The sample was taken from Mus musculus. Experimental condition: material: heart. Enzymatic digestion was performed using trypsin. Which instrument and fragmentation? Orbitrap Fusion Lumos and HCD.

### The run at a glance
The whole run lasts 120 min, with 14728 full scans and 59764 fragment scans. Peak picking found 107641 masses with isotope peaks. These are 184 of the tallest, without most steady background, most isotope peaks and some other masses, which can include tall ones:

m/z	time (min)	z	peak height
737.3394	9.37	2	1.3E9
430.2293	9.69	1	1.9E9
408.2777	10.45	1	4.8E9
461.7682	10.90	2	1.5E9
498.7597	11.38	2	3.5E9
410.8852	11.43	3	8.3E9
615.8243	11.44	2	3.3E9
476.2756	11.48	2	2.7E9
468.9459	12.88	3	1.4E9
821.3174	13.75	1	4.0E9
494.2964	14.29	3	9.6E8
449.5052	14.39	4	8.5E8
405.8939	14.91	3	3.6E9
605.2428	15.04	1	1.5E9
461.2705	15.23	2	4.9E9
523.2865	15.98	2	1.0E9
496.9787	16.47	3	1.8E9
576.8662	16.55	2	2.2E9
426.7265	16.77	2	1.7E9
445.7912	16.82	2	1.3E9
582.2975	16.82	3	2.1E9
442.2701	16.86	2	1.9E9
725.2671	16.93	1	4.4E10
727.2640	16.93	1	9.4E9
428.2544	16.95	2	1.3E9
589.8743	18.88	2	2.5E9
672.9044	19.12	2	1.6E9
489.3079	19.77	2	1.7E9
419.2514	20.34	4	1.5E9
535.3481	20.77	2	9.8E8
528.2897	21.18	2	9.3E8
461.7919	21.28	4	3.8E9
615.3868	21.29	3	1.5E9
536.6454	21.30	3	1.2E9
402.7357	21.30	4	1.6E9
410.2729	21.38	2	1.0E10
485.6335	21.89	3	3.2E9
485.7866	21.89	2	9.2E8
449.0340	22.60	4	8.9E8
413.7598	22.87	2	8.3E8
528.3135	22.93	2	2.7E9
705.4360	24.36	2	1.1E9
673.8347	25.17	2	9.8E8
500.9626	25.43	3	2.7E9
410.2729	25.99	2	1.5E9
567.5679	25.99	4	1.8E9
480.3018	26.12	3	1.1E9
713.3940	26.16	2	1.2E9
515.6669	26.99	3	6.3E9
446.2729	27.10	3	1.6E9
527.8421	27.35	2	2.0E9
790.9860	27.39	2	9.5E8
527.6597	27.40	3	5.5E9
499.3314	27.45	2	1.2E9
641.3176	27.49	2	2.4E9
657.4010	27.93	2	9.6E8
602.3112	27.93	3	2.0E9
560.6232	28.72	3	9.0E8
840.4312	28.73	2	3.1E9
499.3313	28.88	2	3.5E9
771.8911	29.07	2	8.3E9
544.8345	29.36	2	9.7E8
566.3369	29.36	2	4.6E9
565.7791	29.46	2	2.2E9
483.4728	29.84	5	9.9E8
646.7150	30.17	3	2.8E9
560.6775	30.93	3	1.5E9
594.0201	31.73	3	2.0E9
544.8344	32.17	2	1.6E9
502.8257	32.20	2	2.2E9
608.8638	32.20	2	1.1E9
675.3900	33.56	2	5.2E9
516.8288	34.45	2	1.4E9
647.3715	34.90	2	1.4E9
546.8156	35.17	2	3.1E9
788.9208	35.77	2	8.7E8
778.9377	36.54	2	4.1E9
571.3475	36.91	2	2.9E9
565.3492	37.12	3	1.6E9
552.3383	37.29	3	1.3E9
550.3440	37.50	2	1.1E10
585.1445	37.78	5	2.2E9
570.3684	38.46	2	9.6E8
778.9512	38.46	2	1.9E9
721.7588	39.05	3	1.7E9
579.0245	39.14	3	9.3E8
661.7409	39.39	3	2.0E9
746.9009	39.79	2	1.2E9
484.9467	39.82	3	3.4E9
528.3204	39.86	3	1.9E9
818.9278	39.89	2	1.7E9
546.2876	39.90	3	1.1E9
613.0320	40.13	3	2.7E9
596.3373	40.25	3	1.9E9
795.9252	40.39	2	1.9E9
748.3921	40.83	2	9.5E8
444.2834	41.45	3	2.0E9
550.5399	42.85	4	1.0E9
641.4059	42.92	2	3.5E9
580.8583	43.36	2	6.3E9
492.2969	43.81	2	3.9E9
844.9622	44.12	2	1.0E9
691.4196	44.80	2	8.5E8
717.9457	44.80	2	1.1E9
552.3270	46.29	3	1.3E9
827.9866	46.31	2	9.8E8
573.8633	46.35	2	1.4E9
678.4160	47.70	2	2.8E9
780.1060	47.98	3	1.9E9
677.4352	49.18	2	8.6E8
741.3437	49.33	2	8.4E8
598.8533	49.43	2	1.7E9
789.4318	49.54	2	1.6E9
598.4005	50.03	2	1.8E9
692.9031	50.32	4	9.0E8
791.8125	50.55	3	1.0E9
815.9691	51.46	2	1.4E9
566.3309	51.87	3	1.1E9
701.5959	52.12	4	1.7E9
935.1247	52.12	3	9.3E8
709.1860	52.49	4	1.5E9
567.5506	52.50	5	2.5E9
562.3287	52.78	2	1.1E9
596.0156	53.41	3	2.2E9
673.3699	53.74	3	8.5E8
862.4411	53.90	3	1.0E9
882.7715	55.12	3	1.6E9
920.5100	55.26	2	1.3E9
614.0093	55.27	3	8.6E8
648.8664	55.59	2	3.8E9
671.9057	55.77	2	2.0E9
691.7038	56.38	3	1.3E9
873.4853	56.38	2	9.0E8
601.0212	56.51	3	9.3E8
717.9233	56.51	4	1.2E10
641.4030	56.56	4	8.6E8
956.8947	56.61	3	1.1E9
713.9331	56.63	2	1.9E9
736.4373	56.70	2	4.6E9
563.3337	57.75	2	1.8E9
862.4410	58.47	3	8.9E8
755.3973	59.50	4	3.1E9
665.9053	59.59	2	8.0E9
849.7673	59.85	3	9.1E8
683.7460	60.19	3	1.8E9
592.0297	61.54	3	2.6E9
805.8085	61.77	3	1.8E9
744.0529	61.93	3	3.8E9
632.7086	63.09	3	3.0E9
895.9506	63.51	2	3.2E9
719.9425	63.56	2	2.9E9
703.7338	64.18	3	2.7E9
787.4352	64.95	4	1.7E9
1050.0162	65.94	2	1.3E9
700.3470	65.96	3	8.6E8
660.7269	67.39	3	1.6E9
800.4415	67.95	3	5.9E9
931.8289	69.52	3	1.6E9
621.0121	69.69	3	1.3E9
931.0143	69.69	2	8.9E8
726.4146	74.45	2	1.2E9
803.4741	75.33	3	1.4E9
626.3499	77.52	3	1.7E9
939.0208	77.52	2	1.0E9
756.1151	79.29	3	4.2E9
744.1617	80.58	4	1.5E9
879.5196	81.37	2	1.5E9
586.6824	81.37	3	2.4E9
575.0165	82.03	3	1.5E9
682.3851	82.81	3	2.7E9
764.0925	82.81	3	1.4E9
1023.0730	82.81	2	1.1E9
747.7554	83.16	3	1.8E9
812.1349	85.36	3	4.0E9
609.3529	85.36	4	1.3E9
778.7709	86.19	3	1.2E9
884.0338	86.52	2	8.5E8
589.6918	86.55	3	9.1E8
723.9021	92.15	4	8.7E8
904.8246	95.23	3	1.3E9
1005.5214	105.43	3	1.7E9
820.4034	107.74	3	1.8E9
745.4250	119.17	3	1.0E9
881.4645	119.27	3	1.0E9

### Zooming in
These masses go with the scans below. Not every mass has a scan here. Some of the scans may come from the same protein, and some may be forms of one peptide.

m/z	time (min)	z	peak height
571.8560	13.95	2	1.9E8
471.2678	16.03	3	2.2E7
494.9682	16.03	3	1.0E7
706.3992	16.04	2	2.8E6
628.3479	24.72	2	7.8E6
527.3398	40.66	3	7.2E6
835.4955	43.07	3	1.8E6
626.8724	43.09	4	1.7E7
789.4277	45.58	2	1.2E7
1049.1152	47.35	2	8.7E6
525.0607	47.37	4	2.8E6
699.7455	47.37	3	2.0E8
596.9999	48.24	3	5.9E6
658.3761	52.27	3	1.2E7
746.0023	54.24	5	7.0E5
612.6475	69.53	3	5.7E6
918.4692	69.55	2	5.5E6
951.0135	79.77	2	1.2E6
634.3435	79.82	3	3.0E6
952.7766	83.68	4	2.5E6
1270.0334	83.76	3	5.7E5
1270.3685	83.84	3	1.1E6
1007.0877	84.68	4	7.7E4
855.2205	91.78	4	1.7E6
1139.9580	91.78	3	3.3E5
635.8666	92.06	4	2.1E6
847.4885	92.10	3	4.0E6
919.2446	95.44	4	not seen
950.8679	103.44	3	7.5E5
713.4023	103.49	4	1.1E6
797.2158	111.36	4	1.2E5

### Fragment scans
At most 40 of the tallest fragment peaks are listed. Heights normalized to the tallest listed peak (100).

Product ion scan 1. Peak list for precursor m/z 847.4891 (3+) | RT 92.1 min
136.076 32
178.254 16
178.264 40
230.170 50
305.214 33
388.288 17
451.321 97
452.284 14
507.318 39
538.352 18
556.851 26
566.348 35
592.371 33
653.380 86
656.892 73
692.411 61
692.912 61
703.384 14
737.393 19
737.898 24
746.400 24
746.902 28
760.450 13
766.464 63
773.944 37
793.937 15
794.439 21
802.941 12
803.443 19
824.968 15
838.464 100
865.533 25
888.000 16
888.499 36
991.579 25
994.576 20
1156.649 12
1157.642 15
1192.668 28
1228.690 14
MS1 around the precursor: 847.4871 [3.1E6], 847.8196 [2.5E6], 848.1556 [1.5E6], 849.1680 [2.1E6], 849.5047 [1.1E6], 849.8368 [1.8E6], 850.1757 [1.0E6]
Identified fragments:
- immonium Y, 136.076
- tag ion, 305.214
- y1, 451.321
- b1, 452.284
- b3(2+), 507.318
- b4(2+), 556.851
- y2, 566.348
- b5(2+), 592.371
- y3, 653.380
- b6(2+), 656.892
- b7(2+), 692.411
- b7(2+)+i, 692.912
- y4, 766.464
- b8(2+), 773.944
- b9(2+), 838.464
- y5, 865.533
- b10(2+), 888.000
- y6, 994.576
- y7, 1157.642
Top candidate: (+304.21)-FK(+304.21)EVAEAYEVLSDK(+304.21)
Reliability: very high, 99%
Source protein: DnaJ homolog subfamily B member 2 (Dnajb2, Q9QYI5)

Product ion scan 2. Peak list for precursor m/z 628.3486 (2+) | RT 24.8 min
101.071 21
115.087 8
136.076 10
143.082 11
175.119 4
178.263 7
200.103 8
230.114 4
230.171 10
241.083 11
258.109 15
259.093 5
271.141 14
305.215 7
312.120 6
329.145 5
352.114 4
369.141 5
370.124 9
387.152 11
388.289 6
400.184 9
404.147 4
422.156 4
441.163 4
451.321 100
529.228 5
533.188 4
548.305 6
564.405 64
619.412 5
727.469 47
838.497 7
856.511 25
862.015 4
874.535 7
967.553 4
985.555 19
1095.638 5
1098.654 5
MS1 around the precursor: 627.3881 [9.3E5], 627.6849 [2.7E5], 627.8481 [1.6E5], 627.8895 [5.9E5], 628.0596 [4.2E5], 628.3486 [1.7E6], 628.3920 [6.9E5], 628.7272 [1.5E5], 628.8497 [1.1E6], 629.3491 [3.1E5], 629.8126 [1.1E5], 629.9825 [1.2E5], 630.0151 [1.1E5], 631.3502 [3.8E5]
Identified fragments:
- immonium Q, 101.071
- a2, 115.087
- immonium Y, 136.076
- b2, 143.082
- internal-AQ, 200.103
- internal-QE-28, 230.114
- internal-EE-18, 241.083
- internal-QE, 258.109
- internal-EE, 259.093
- b3, 271.141
- tag ion, 305.215
- internal-AQE, 329.145
- internal-QEE-18, 369.141
- internal-QEE, 387.152
- b4, 400.184
- internal-EEY-18, 404.147
- internal-EEY, 422.156
- y1, 451.321
- b5, 529.228
- y6-18(2+), 548.305
- y2, 564.405
- y3, 727.469
- y4-18, 838.497
- y4, 856.511
- y5, 985.555
Top candidate: AAQEEYIK(+304.21)
Reliability: very high, 99%
Source protein: Fructose-bisphosphate aldolase A (Aldoa, P05064)

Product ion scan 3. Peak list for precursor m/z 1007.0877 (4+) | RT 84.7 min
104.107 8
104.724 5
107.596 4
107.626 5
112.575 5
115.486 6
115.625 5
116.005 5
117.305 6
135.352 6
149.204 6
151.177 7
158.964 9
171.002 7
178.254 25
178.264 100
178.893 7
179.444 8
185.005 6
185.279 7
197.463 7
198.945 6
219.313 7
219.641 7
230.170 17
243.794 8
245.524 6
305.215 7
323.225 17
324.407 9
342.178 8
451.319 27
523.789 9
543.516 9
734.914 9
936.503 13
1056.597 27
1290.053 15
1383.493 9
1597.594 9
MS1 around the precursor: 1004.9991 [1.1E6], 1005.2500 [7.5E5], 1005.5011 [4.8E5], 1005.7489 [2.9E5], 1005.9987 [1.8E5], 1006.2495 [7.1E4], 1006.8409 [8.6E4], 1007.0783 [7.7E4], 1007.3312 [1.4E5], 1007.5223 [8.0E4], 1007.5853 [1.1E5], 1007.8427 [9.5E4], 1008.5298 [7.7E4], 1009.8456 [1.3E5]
Identified fragments: -
Top candidate: unidentified

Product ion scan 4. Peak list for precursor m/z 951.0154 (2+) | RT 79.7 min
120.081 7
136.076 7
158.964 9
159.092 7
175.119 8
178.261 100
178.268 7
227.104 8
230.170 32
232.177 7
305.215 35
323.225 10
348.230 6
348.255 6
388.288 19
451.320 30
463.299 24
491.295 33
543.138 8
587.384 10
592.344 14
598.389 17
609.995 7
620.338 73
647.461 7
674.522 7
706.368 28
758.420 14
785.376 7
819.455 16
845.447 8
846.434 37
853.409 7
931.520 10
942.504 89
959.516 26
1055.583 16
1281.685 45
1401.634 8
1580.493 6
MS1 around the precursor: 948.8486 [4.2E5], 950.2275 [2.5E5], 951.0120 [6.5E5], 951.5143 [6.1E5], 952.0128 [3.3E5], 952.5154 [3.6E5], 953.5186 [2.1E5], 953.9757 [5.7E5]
Identified fragments:
- immonium F, 120.081
- immonium W, 159.092
- internal-EP, 227.104
- tag ion, 305.215
- y1, 451.320
- a1, 463.299
- b1, 491.295
- a2, 592.344
- y2, 598.389
- b2, 620.338
- y3, 758.420
- y4, 845.447
- b4, 846.434
- a5, 931.520
- y5, 942.504
- b5, 959.516
- y6, 1055.583
- y8, 1281.685
Top candidate: (+304.21)-WEPELPSC(+57.02)FK(+304.21)
Reliability: very high, 99%
Source protein: Complement component receptor 1-like protein (Cr1l, Q64735)

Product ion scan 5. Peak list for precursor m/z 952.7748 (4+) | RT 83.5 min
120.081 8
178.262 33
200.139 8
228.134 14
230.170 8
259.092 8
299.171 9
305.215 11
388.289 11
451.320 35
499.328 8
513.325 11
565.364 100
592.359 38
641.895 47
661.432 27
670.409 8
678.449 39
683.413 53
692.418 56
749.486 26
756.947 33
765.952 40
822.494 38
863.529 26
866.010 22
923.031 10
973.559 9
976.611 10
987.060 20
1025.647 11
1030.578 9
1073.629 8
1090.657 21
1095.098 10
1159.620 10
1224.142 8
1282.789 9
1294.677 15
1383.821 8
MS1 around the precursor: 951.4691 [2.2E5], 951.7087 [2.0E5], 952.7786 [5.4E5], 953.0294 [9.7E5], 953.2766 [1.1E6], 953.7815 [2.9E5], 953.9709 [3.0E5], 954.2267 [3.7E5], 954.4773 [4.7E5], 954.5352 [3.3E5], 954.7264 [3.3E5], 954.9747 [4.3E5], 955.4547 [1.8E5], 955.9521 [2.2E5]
Identified fragments:
- immonium F, 120.081
- internal-IN-28, 200.139
- internal-IN, 228.134
- internal-EE, 259.092
- internal-LNA, 299.171
- tag ion, 305.215
- y1, 451.320
- b7(2+), 513.325
- y2, 565.364
- b9(2+), 592.359
- b10(2+), 641.895
- b3, 661.432
- y3, 678.449
- b11-18(2+), 683.413
- b11(2+), 692.418
- y4, 749.486
- b12-18(2+), 756.947
- b12(2+), 765.952
- b13(2+), 822.494
- y5, 863.529
- b14(2+), 866.010
- b16(2+), 923.031
- y6, 976.611
- b17(2+), 987.060
- b7, 1025.647
- b18(2+), 1030.578
- y7-17, 1073.629
- y7, 1090.657
- b19(2+), 1095.098
- b20(2+), 1159.620
- b21(2+), 1224.142
- b10, 1282.789
- b11, 1383.821
Top candidate: (+304.21)-RTVPPAVTGVTFLSGGQSEEEASINLNAINK(+304.21)
Reliability: very high, 99%
Source protein: Fructose-bisphosphate aldolase A (Aldoa, P05064)

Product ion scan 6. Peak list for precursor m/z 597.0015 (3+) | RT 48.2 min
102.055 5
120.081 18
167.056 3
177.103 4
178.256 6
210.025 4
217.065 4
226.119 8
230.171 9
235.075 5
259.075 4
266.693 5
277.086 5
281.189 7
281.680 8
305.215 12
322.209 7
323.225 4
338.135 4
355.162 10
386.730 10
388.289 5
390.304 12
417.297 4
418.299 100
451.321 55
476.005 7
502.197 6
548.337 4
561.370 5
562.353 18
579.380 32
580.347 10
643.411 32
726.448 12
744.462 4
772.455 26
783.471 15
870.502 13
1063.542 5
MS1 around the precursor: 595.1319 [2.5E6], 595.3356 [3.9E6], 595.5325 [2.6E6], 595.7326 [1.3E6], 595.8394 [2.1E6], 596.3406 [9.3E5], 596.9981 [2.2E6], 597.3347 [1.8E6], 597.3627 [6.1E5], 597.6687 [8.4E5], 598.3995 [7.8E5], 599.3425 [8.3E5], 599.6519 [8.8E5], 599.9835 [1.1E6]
Identified fragments:
- immonium E, 102.055
- immonium F, 120.081
- internal-M(+15.99)S-18, 217.065
- internal-PQ, 226.119
- internal-M(+15.99)S, 235.075
- internal-EM(+15.99)-18, 259.075
- internal-EM(+15.99), 277.086
- y2-17(2+), 281.680
- tag ion, 305.215
- internal-PQE, 355.162
- a1, 390.304
- b1, 418.299
- y1, 451.321
- internal-PQEM(+15.99), 502.197
- y2-18, 561.370
- y2-17, 562.353
- y2, 579.380
- b3, 643.411
- y3, 726.448
- a4, 744.462
- b4, 772.455
- y4, 783.471
- y5, 870.502
- b7, 1063.542
Top candidate: (+304.21)-LPQEM(+15.99)SGFQK(+304.21)
Reliability: very high, 99%
Source protein: Complement component receptor 1-like protein (Cr1l, Q64735)

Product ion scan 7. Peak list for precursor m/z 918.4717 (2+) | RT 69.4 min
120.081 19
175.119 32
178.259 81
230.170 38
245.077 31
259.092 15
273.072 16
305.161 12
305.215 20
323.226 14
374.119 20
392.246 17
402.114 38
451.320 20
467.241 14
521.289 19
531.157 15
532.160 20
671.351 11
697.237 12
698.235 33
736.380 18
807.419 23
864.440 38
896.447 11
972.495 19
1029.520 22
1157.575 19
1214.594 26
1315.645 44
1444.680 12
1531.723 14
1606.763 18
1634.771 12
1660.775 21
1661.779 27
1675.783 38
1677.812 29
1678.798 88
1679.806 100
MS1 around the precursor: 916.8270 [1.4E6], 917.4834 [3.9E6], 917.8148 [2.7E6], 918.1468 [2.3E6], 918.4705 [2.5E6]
Identified fragments:
- immonium F, 120.081
- y1, 175.119
- y2-17, 305.161
- tag ion, 305.215
- b1, 392.246
- b2, 521.289
- y5, 671.351
- b5, 736.380
- b6, 807.419
- b7, 864.440
- y8, 972.495
- y9, 1029.520
- y11, 1157.575
- y12, 1214.594
- y13, 1315.645
- y14, 1444.680
Top candidate: (+304.21)-SETGGAGPGFTFTFR
Reliability: very high, 99%
Source protein: DnaJ homolog subfamily B member 2 (Dnajb2, Q9QYI5)

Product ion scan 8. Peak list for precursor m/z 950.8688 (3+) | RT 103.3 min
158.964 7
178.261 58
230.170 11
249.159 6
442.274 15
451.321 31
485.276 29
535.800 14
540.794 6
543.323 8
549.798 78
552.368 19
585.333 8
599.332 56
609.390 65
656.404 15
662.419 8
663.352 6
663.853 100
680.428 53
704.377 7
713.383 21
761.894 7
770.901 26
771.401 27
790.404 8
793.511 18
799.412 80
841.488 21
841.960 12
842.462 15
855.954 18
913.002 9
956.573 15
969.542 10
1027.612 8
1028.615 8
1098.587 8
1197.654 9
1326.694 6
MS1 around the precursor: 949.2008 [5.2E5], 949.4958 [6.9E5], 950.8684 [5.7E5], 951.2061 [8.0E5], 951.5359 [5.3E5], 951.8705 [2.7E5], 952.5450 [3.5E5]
Identified fragments:
- b1, 442.274
- y1, 451.321
- b6(2+), 485.276
- b7-18(2+), 540.794
- b2, 543.323
- b7(2+), 549.798
- y2, 552.368
- b8(2+), 599.332
- y3, 609.390
- b3, 656.404
- y4-18, 662.419
- b9(2+), 663.853
- y4, 680.428
- b10-18(2+), 704.377
- b10(2+), 713.383
- b11-18(2+), 761.894
- b11(2+), 770.901
- b11(2+)+i, 771.401
- b12-18(2+), 790.404
- y5, 793.511
- b12(2+), 799.412
- b5, 841.488
- b13(2+), 855.954
- y6, 956.573
- b6, 969.542
- y7, 1027.612
- y7+i, 1028.615
- b7, 1098.587
- b8, 1197.654
- b9, 1326.694
Top candidate: (+304.21)-HTLGQQEVEVDGLIAYIAGTK(+304.21)
Reliability: very high, 99%
Source protein: N-acetylglucosamine-6-phosphate deacetylase (Amdhd2, Q8JZV7)

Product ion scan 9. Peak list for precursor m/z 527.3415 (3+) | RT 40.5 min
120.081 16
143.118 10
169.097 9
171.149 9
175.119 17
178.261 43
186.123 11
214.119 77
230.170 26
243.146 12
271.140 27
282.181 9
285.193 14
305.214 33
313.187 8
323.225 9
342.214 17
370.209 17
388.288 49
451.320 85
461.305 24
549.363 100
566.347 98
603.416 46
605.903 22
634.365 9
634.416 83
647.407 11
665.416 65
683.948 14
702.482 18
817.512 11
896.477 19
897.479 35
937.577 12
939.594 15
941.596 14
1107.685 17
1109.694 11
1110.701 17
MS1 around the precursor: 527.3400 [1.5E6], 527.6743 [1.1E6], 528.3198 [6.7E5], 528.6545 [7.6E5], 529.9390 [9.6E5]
Identified fragments:
- a3, 186.123
- b3, 214.119
- a4, 285.193
- tag ion, 305.214
- b4, 313.187
- a5, 342.214
- b5, 370.209
- y1, 451.320
- y4(2+), 549.363
- y2, 566.347
- internal-GIK(+304.21), 603.416
- y5(2+), 605.903
- y6(2+), 634.416
- y3-18, 647.407
- y3, 665.416
- y7(2+), 683.948
- internal-VGIK(+304.21), 702.482
Top candidate: GGVVGIK(+304.21)VDK(+304.21)
Reliability: very high, 99%
Source protein: Fructose-bisphosphate aldolase A (Aldoa, P05064)

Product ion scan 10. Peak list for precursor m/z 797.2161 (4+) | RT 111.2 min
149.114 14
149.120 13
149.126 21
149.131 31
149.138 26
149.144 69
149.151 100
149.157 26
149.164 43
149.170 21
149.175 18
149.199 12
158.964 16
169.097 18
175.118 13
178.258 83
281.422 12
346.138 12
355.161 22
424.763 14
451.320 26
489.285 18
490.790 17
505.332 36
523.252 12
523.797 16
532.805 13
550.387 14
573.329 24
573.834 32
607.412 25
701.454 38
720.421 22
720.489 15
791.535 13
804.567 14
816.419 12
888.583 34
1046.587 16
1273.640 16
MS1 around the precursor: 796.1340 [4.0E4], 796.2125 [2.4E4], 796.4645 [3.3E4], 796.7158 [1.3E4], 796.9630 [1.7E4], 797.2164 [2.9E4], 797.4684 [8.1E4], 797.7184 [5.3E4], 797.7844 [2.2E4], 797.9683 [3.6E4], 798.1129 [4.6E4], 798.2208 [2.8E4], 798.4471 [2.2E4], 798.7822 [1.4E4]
Identified fragments:
- internal-PEQ, 355.161
- y1, 451.320
- b2, 505.332
- internal-PEQPA, 523.252
- y2, 550.387
- y3, 607.412
- b4, 701.454
- y4, 720.489
- y5, 791.535
- y6, 888.583
- b7-18, 1046.587
Top candidate: (+304.21)-TVPVFESVEASVLLPEQPAPALGVK(+304.21)
Reliability: high, 90%
Source protein: Transducin beta-like protein 3 (Tbl3, Q8C4J7)

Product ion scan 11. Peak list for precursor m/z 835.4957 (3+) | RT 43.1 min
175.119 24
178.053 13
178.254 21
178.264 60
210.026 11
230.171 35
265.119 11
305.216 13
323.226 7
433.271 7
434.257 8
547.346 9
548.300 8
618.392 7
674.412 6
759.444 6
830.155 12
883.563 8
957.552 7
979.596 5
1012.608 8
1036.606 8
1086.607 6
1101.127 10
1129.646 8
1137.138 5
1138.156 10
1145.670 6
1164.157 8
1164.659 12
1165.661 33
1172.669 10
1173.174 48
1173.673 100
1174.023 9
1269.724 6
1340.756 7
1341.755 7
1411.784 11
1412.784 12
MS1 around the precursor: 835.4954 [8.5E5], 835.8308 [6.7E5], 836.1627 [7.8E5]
Identified fragments:
- y1, 175.119
- tag ion, 305.216
- b1, 434.257
- b4(2+), 547.346
- b2, 548.300
- b6(2+), 618.392
- y4, 883.563
- y5, 1012.608
- b12(2+), 1165.661
- y7, 1269.724
- y8, 1340.756
- y8+i, 1341.755
- y9, 1411.784
- y9+i, 1412.784
Top candidate: (+304.21)-ENLK(+304.21)AAQEEYIK(+304.21)R
Reliability: very high, 99%
Source protein: Fructose-bisphosphate aldolase A (Aldoa, P05064)

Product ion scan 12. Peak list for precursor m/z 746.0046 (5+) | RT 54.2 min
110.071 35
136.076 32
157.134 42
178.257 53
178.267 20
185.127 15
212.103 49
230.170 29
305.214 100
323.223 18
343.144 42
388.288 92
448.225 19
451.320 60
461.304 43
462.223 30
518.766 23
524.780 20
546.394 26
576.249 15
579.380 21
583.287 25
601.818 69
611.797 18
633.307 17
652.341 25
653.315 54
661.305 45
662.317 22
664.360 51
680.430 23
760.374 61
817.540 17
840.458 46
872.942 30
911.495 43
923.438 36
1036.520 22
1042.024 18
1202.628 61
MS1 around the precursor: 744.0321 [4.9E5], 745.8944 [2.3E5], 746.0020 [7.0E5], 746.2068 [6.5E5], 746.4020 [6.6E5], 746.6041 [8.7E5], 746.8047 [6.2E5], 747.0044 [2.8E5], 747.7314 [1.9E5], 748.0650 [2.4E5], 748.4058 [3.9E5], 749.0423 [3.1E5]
Identified fragments:
- immonium H, 110.071
- immonium Y, 136.076
- a2, 157.134
- b2, 185.127
- internal-PN, 212.103
- tag ion, 305.214
- internal-PNM, 343.144
- y1, 451.320
- b8(2+), 462.223
- b9(2+), 518.766
- y6(2+), 524.780
- internal-LK(+304.21), 546.394
- y2, 579.380
- b10(2+), 583.287
- y8(2+), 601.818
- b11(2+), 611.797
- a6, 633.307
- y9(2+), 652.341
- b12-18(2+), 653.315
- b6, 661.305
- b12(2+), 662.317
- y3, 680.430
- b7, 760.374
- y4, 840.458
- y13(2+), 872.942
- y5, 911.495
- b8, 923.438
- b9, 1036.520
- y8, 1202.628
Top candidate: ALSDHHVYLEGTLLK(+304.21)PNMVTPGHAC(+57.02)TQK(+304.21)
Reliability: very high, 99%
Source protein: Fructose-bisphosphate aldolase A (Aldoa, P05064)

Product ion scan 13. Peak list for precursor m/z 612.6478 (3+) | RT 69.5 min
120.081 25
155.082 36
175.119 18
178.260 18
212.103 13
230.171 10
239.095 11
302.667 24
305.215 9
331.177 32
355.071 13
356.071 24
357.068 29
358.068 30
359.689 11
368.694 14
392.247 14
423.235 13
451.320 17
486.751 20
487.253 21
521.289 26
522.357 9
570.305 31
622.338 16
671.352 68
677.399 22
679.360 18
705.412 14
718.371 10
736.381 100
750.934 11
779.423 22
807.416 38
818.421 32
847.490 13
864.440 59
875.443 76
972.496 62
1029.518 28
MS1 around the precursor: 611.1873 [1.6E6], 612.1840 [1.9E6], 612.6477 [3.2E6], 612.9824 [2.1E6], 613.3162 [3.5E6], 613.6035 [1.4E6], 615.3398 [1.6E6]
Same neutral mass as scan 7, in a different charge state and at about the same time. Recurring here: that scan's b2, b5, b6, b7, y1, y5, y8 and y9.
Identified fragments:
- immonium F, 120.081
- internal-GP, 155.082
- y1, 175.119
- internal-GPG, 212.103
- tag ion, 305.215
- b1, 392.247
- y3, 423.235
- y8(2+), 486.751
- y8(2+)+i, 487.253
- b2, 521.289
- y4, 570.305
- b3, 622.338
- y5, 671.352
- b4, 679.360
- b5-18, 718.371
- b5, 736.381
- a6, 779.423
- b6, 807.416
- y6, 818.421
- b7, 864.440
- y7, 875.443
- y8, 972.496
- y9, 1029.518
Top candidate: (+304.21)-SETGGAGPGFTFTFR
Reliability: very high, 99%
Source protein: DnaJ homolog subfamily B member 2 (Dnajb2, Q9QYI5)

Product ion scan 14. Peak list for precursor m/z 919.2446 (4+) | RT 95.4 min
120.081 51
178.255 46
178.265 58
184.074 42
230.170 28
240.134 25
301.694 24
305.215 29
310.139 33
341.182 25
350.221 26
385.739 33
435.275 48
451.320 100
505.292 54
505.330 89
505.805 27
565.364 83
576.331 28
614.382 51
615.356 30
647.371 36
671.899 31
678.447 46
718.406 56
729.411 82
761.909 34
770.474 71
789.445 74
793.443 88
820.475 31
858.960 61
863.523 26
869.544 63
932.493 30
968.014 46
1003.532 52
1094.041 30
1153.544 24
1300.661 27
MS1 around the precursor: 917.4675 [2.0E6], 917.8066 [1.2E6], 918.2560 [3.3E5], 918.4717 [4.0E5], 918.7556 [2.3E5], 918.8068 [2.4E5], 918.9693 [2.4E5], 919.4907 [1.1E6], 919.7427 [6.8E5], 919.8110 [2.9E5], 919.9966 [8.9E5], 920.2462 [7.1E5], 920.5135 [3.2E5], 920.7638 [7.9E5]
Identified fragments:
- immonium F, 120.081
- tag ion, 305.215
- y1, 451.320
- b2, 505.330
- y2, 565.364
- y3, 678.447
- b5, 770.474
- y5, 863.523
- b6, 869.544
- y18(2+), 1094.041
Top candidate: (+304.21)-TVPPAVTGVTFLSGGQSEEEASINLNAINK(+304.21) with a sodium ion in place of a proton (+21.982 Da) (unlocalised)
Reliability: low, 40%
Source protein: Fructose-bisphosphate aldolase A (Aldoa, P05064), if the peptide is right

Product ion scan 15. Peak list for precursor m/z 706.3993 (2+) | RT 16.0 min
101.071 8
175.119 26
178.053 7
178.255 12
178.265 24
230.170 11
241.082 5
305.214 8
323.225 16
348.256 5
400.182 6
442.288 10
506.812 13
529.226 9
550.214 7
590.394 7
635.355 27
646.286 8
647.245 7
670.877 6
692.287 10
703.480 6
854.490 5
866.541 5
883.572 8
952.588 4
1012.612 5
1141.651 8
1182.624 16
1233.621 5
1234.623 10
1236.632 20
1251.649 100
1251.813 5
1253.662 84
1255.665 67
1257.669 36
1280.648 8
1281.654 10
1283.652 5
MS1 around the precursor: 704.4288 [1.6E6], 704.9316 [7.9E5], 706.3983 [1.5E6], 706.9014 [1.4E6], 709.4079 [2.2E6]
Against scan 2, the neutral mass is about 156.10 Da heavier. The peaks in common include that scan's b4 and b5. Moved by the same mass: scan 2's y3 to 883.572 (y4 here), y4 to 1012.612 (y5 here), y5 to 1141.651 (y6 here).
Identified fragments:
- immonium Q, 101.071
- y1, 175.119
- tag ion, 305.214
- b4, 400.182
- y4(2+), 442.288
- y5(2+), 506.812
- b5, 529.226
- internal-QEEY, 550.214
- y2-17, 590.394
- y7(2+), 635.355
- y8(2+), 670.877
- b6, 692.287
- y3-17, 703.480
- y4-17, 866.541
- y4, 883.572
- y5, 1012.612
- y6, 1141.651
Top candidate: AAQEEYIK(+304.21)R
Reliability: very high, 99%
Source protein: Fructose-bisphosphate aldolase A (Aldoa, P05064)

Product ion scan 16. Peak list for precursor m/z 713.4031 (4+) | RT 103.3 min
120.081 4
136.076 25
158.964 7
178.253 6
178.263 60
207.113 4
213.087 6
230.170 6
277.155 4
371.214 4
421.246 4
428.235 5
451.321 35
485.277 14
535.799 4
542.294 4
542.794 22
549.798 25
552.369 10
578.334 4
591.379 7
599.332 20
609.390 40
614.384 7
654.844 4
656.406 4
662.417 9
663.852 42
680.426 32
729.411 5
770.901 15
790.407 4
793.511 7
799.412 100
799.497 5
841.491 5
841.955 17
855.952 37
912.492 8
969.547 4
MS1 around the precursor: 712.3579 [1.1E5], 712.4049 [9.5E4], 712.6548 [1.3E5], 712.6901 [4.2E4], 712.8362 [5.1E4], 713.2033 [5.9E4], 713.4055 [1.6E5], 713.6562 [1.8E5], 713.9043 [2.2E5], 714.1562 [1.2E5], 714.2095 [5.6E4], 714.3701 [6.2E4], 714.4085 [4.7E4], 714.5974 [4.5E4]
The same neutral mass as scan 8, at another charge and at about the same time. The peaks in common include scan 8's b11(2+), b12(2+), b13(2+), y1, y2, y3, y4 and y5.
Identified fragments:
- immonium Y, 136.076
- internal-YI, 277.155
- b5(2+), 421.246
- y1, 451.321
- b6(2+), 485.277
- b7(2+), 549.798
- y2, 552.369
- y3-18, 591.379
- b8(2+), 599.332
- y3, 609.390
- b9-18(2+), 654.844
- b3, 656.406
- y4-18, 662.417
- b9(2+), 663.852
- y4, 680.426
- b11(2+), 770.901
- b12-18(2+), 790.407
- y5, 793.511
- b12(2+), 799.412
- b5, 841.491
- b13(2+), 855.952
- b14(2+), 912.492
- b6, 969.547
Top candidate: (+304.21)-HTLGQQEVEVDGLIAYIAGTK(+304.21)
Reliability: very high, 99%
Source protein: N-acetylglucosamine-6-phosphate deacetylase (Amdhd2, Q8JZV7)

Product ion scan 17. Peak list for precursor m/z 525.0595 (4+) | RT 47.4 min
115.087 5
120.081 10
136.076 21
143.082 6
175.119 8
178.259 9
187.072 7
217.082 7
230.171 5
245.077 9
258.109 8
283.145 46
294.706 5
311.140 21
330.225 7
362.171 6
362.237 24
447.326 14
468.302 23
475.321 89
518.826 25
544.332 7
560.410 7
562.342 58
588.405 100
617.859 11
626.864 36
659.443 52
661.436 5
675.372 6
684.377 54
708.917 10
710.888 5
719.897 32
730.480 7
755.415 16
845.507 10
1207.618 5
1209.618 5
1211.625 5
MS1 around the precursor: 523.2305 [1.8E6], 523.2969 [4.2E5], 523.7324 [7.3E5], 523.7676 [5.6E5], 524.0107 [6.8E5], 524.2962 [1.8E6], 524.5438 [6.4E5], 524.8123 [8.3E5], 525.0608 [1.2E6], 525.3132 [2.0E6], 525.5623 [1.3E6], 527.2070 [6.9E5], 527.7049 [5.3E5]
Identified fragments:
- internal-AA-28, 115.087
- internal-AA, 143.082
- y1, 175.119
- internal-AD, 187.072
- internal-ES, 217.082
- internal-DE, 245.077
- internal-AAD, 258.109
- b1, 362.237
- a2, 447.326
- y6(2+), 468.302
- b2, 475.321
- y7(2+), 518.826
- a3, 560.410
- y8(2+), 562.342
- b3, 588.405
- y9-18(2+), 617.859
- y9(2+), 626.864
- b4, 659.443
- y3-17, 661.436
- y10-18(2+), 675.372
- y10(2+), 684.377
- y11-18(2+), 710.888
- y11(2+), 719.897
- b5, 730.480
- y12(2+), 755.415
- b6, 845.507
Top candidate: (+304.21)-GILAADESTGSIAK(+304.21)R
Reliability: very high, 99%
Source protein: Fructose-bisphosphate aldolase A (Aldoa, P05064)

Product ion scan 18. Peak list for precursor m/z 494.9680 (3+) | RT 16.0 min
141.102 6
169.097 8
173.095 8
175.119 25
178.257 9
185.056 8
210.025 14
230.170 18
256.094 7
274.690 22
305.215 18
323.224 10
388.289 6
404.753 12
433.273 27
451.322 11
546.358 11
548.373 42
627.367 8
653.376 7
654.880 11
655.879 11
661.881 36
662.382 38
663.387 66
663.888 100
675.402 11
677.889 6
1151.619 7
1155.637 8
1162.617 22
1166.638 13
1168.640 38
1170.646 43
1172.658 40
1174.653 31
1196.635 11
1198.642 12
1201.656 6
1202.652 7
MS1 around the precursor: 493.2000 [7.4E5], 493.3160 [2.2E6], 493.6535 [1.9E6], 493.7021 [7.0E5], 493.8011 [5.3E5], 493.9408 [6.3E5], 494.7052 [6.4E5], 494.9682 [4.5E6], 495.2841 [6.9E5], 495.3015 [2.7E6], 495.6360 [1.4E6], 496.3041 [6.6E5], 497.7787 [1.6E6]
Identified fragments:
- y1, 175.119
- tag ion, 305.215
- y4(2+), 404.753
- b1, 433.273
- b2, 546.358
- b3, 675.402
Top candidate: (+304.21)-QLENSK(+304.21)R
Reliability: high, 90%
Source protein: Cdc42-interacting protein 4 (Trip10, Q8CJ53)

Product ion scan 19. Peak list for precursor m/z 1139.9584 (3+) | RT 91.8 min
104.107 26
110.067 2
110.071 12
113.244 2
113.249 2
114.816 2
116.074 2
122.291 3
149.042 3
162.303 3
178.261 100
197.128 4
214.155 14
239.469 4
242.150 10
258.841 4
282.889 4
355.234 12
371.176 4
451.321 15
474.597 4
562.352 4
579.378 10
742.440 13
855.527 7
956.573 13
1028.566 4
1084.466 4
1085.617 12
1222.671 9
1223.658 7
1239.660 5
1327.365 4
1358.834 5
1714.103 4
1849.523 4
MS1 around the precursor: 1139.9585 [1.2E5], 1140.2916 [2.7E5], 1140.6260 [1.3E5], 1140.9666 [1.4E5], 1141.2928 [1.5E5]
Identified fragments:
- immonium H, 110.071
- a2, 214.155
- b2, 242.150
- b3, 355.234
- internal-PC(+57.02)I, 371.176
- y1, 451.321
- y2-17, 562.352
- y2, 579.378
- y3, 742.440
- y4, 855.527
- y5, 956.573
- y6, 1085.617
- y7, 1222.671
- b11, 1239.660
Top candidate: QLLLTADDRVNPC(+57.02)IGGVILFHETLYQK(+304.21)
Reliability: high, 90%
Source protein: Fructose-bisphosphate aldolase A (Aldoa, P05064)

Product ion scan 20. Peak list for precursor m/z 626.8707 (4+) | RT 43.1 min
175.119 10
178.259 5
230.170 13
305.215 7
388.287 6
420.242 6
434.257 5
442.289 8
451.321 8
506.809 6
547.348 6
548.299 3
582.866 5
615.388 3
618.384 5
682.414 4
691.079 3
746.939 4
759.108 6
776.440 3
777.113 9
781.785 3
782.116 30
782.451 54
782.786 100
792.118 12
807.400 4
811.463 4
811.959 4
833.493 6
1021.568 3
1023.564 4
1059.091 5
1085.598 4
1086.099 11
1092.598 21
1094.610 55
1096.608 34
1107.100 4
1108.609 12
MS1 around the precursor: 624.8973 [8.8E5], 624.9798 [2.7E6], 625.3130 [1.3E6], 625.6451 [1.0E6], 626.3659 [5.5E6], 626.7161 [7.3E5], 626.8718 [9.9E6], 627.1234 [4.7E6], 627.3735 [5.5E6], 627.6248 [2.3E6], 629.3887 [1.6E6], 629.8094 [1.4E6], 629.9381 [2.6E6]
The same neutral mass as scan 11, in a different charge state and at about the same time. The peaks in common include scan 11's b1, b2, b4(2+), b6(2+) and y1.
Identified fragments:
- y1, 175.119
- tag ion, 305.215
- b1, 434.257
- y4(2+), 442.289
- y5(2+), 506.809
- b4(2+), 547.348
- b2, 548.299
- b5(2+), 582.866
- b6(2+), 618.384
- b7(2+), 682.414
- y12(3+), 691.079
- b8(2+), 746.939
- b9(2+), 811.463
- b9(2+)+i, 811.959
Top candidate: (+304.21)-ENLK(+304.21)AAQEEYIK(+304.21)R
Reliability: high, 90%
Source protein: Fructose-bisphosphate aldolase A (Aldoa, P05064)

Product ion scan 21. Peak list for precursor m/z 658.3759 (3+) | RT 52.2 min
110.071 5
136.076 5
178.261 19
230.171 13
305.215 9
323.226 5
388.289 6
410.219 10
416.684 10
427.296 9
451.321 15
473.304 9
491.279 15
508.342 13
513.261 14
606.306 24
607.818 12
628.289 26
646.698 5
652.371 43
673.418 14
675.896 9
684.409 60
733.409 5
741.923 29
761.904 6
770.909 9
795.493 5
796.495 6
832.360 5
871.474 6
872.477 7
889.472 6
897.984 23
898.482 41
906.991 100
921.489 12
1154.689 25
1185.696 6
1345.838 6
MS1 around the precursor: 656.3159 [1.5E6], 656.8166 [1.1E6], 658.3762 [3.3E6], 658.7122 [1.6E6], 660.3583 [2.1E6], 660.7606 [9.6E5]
Identified fragments: -
Top candidate: no peptide assigned

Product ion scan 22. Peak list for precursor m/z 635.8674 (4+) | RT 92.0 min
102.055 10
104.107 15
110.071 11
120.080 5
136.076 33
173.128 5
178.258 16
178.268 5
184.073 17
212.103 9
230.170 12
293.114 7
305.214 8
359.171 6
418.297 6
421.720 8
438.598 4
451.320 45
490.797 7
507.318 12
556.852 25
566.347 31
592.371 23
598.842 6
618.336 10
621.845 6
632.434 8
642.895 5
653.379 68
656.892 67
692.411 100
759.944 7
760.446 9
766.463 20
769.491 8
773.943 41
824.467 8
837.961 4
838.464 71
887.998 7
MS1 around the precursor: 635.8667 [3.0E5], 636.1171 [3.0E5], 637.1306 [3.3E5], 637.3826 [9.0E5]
The same neutral mass as scan 1, at another charge and at about the same time. Shared peaks include that scan's b7(2+), b8(2+), b9(2+), b10(2+), y1, y2, y3 and y4.
Identified fragments:
- immonium E, 102.055
- immonium F, 120.080
- immonium Y, 136.076
- internal-YE, 293.114
- tag ion, 305.214
- y1, 451.320
- b3(2+), 507.318
- b4(2+), 556.852
- y2, 566.347
- b5(2+), 592.371
- y3, 653.379
- b6(2+), 656.892
- b7(2+), 692.411
- y4, 766.463
- b8(2+), 773.943
- b9(2+), 838.464
- b10(2+), 887.998
Top candidate: (+304.21)-FK(+304.21)EVAEAYEVLSDK(+304.21)
Reliability: very high, 99%
Source protein: DnaJ homolog subfamily B member 2 (Dnajb2, Q9QYI5)

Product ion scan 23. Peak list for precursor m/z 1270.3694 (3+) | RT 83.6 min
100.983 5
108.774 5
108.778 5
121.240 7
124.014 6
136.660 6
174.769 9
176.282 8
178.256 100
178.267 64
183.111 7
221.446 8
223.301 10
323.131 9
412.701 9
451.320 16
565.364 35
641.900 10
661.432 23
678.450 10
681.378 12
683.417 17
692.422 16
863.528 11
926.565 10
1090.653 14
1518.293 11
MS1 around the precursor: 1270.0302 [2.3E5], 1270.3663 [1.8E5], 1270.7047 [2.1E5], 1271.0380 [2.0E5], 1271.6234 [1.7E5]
Identified fragments:
- y1, 451.320
- y2, 565.364
- b10(2+), 641.900
- b3, 661.432
- y3, 678.450
- b11-18(2+), 683.417
- b11(2+), 692.422
- y5, 863.528
- b6, 926.565
- y7, 1090.653
Top candidate: (+304.21)-RTVPPAVTGVTFLSGGQSEEEASINLNAINK(+304.21) via the M+1 peak
Reliability: high, 90%
Source protein: Fructose-bisphosphate aldolase A (Aldoa, P05064)

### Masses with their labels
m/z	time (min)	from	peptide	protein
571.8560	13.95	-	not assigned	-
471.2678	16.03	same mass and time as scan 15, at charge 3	AAQEEYIK(+304.21)R	Aldoa
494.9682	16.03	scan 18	(+304.21)-QLENSK(+304.21)R	Trip10
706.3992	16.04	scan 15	AAQEEYIK(+304.21)R	Aldoa
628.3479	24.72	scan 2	AAQEEYIK(+304.21)	Aldoa
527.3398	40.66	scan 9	GGVVGIK(+304.21)VDK(+304.21)	Aldoa
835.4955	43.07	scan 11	(+304.21)-ENLK(+304.21)AAQEEYIK(+304.21)R	Aldoa
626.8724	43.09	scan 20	(+304.21)-ENLK(+304.21)AAQEEYIK(+304.21)R	Aldoa
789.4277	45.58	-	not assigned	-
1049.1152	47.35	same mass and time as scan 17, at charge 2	(+304.21)-GILAADESTGSIAK(+304.21)R	Aldoa
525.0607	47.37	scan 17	(+304.21)-GILAADESTGSIAK(+304.21)R	Aldoa
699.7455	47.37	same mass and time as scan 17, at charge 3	(+304.21)-GILAADESTGSIAK(+304.21)R	Aldoa
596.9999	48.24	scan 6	(+304.21)-LPQEM(+15.99)SGFQK(+304.21)	Cr1l
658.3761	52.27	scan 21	not assigned	-
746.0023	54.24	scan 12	ALSDHHVYLEGTLLK(+304.21)PNMVTPGHAC(+57.02)TQK(+304.21)	Aldoa
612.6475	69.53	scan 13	(+304.21)-SETGGAGPGFTFTFR	Dnajb2
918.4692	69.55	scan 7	(+304.21)-SETGGAGPGFTFTFR	Dnajb2
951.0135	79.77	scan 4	(+304.21)-WEPELPSC(+57.02)FK(+304.21)	Cr1l
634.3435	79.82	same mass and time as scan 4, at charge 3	(+304.21)-WEPELPSC(+57.02)FK(+304.21)	Cr1l
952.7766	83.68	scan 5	(+304.21)-RTVPPAVTGVTFLSGGQSEEEASINLNAINK(+304.21)	Aldoa
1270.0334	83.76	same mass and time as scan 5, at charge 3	(+304.21)-RTVPPAVTGVTFLSGGQSEEEASINLNAINK(+304.21)	Aldoa
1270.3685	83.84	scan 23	(+304.21)-RTVPPAVTGVTFLSGGQSEEEASINLNAINK(+304.21) via the M+1 peak	Aldoa
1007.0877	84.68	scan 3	not assigned	-
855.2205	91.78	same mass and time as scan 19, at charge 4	QLLLTADDRVNPC(+57.02)IGGVILFHETLYQK(+304.21)	Aldoa
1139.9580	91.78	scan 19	QLLLTADDRVNPC(+57.02)IGGVILFHETLYQK(+304.21)	Aldoa
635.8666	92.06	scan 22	(+304.21)-FK(+304.21)EVAEAYEVLSDK(+304.21)	Dnajb2
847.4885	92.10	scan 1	(+304.21)-FK(+304.21)EVAEAYEVLSDK(+304.21)	Dnajb2
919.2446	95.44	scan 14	(+304.21)-TVPPAVTGVTFLSGGQSEEEASINLNAINK(+304.21) + a sodium ion in place of a proton (+21.982 Da) (site open) (only a guess)	Aldoa, if the peptide is right
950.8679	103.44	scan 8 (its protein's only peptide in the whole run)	(+304.21)-HTLGQQEVEVDGLIAYIAGTK(+304.21)	Amdhd2 (rests on one peptide)
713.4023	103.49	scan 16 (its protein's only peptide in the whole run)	(+304.21)-HTLGQQEVEVDGLIAYIAGTK(+304.21)	Amdhd2 (rests on one peptide)
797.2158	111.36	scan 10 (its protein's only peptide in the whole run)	(+304.21)-TVPVFESVEASVLLPEQPAPALGVK(+304.21)	Tbl3 (rests on one peptide)

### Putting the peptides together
- Scans 1, 7, 13 and 22: 2 peptides of DnaJ homolog subfamily B member 2 (Dnajb2, Q9QYI5). These scans cover residues 46-59 and 83-97 of its 324 residues.
- Scans 2, 5, 9, 11, 12, 15, 17, 19, 20 and 23: 8 peptides of Fructose-bisphosphate aldolase A (Aldoa, P05064). These scans cover residues 29-43, 61-87, 102-111, 216-243, 259-289 and 319-331 of its 364 residues. Scan 14 may belong here too.
- Scans 4 and 6: 2 peptides of Complement component receptor 1-like protein (Cr1l, Q64735). These scans cover residues 329-338 and 344-353 of its 483 residues.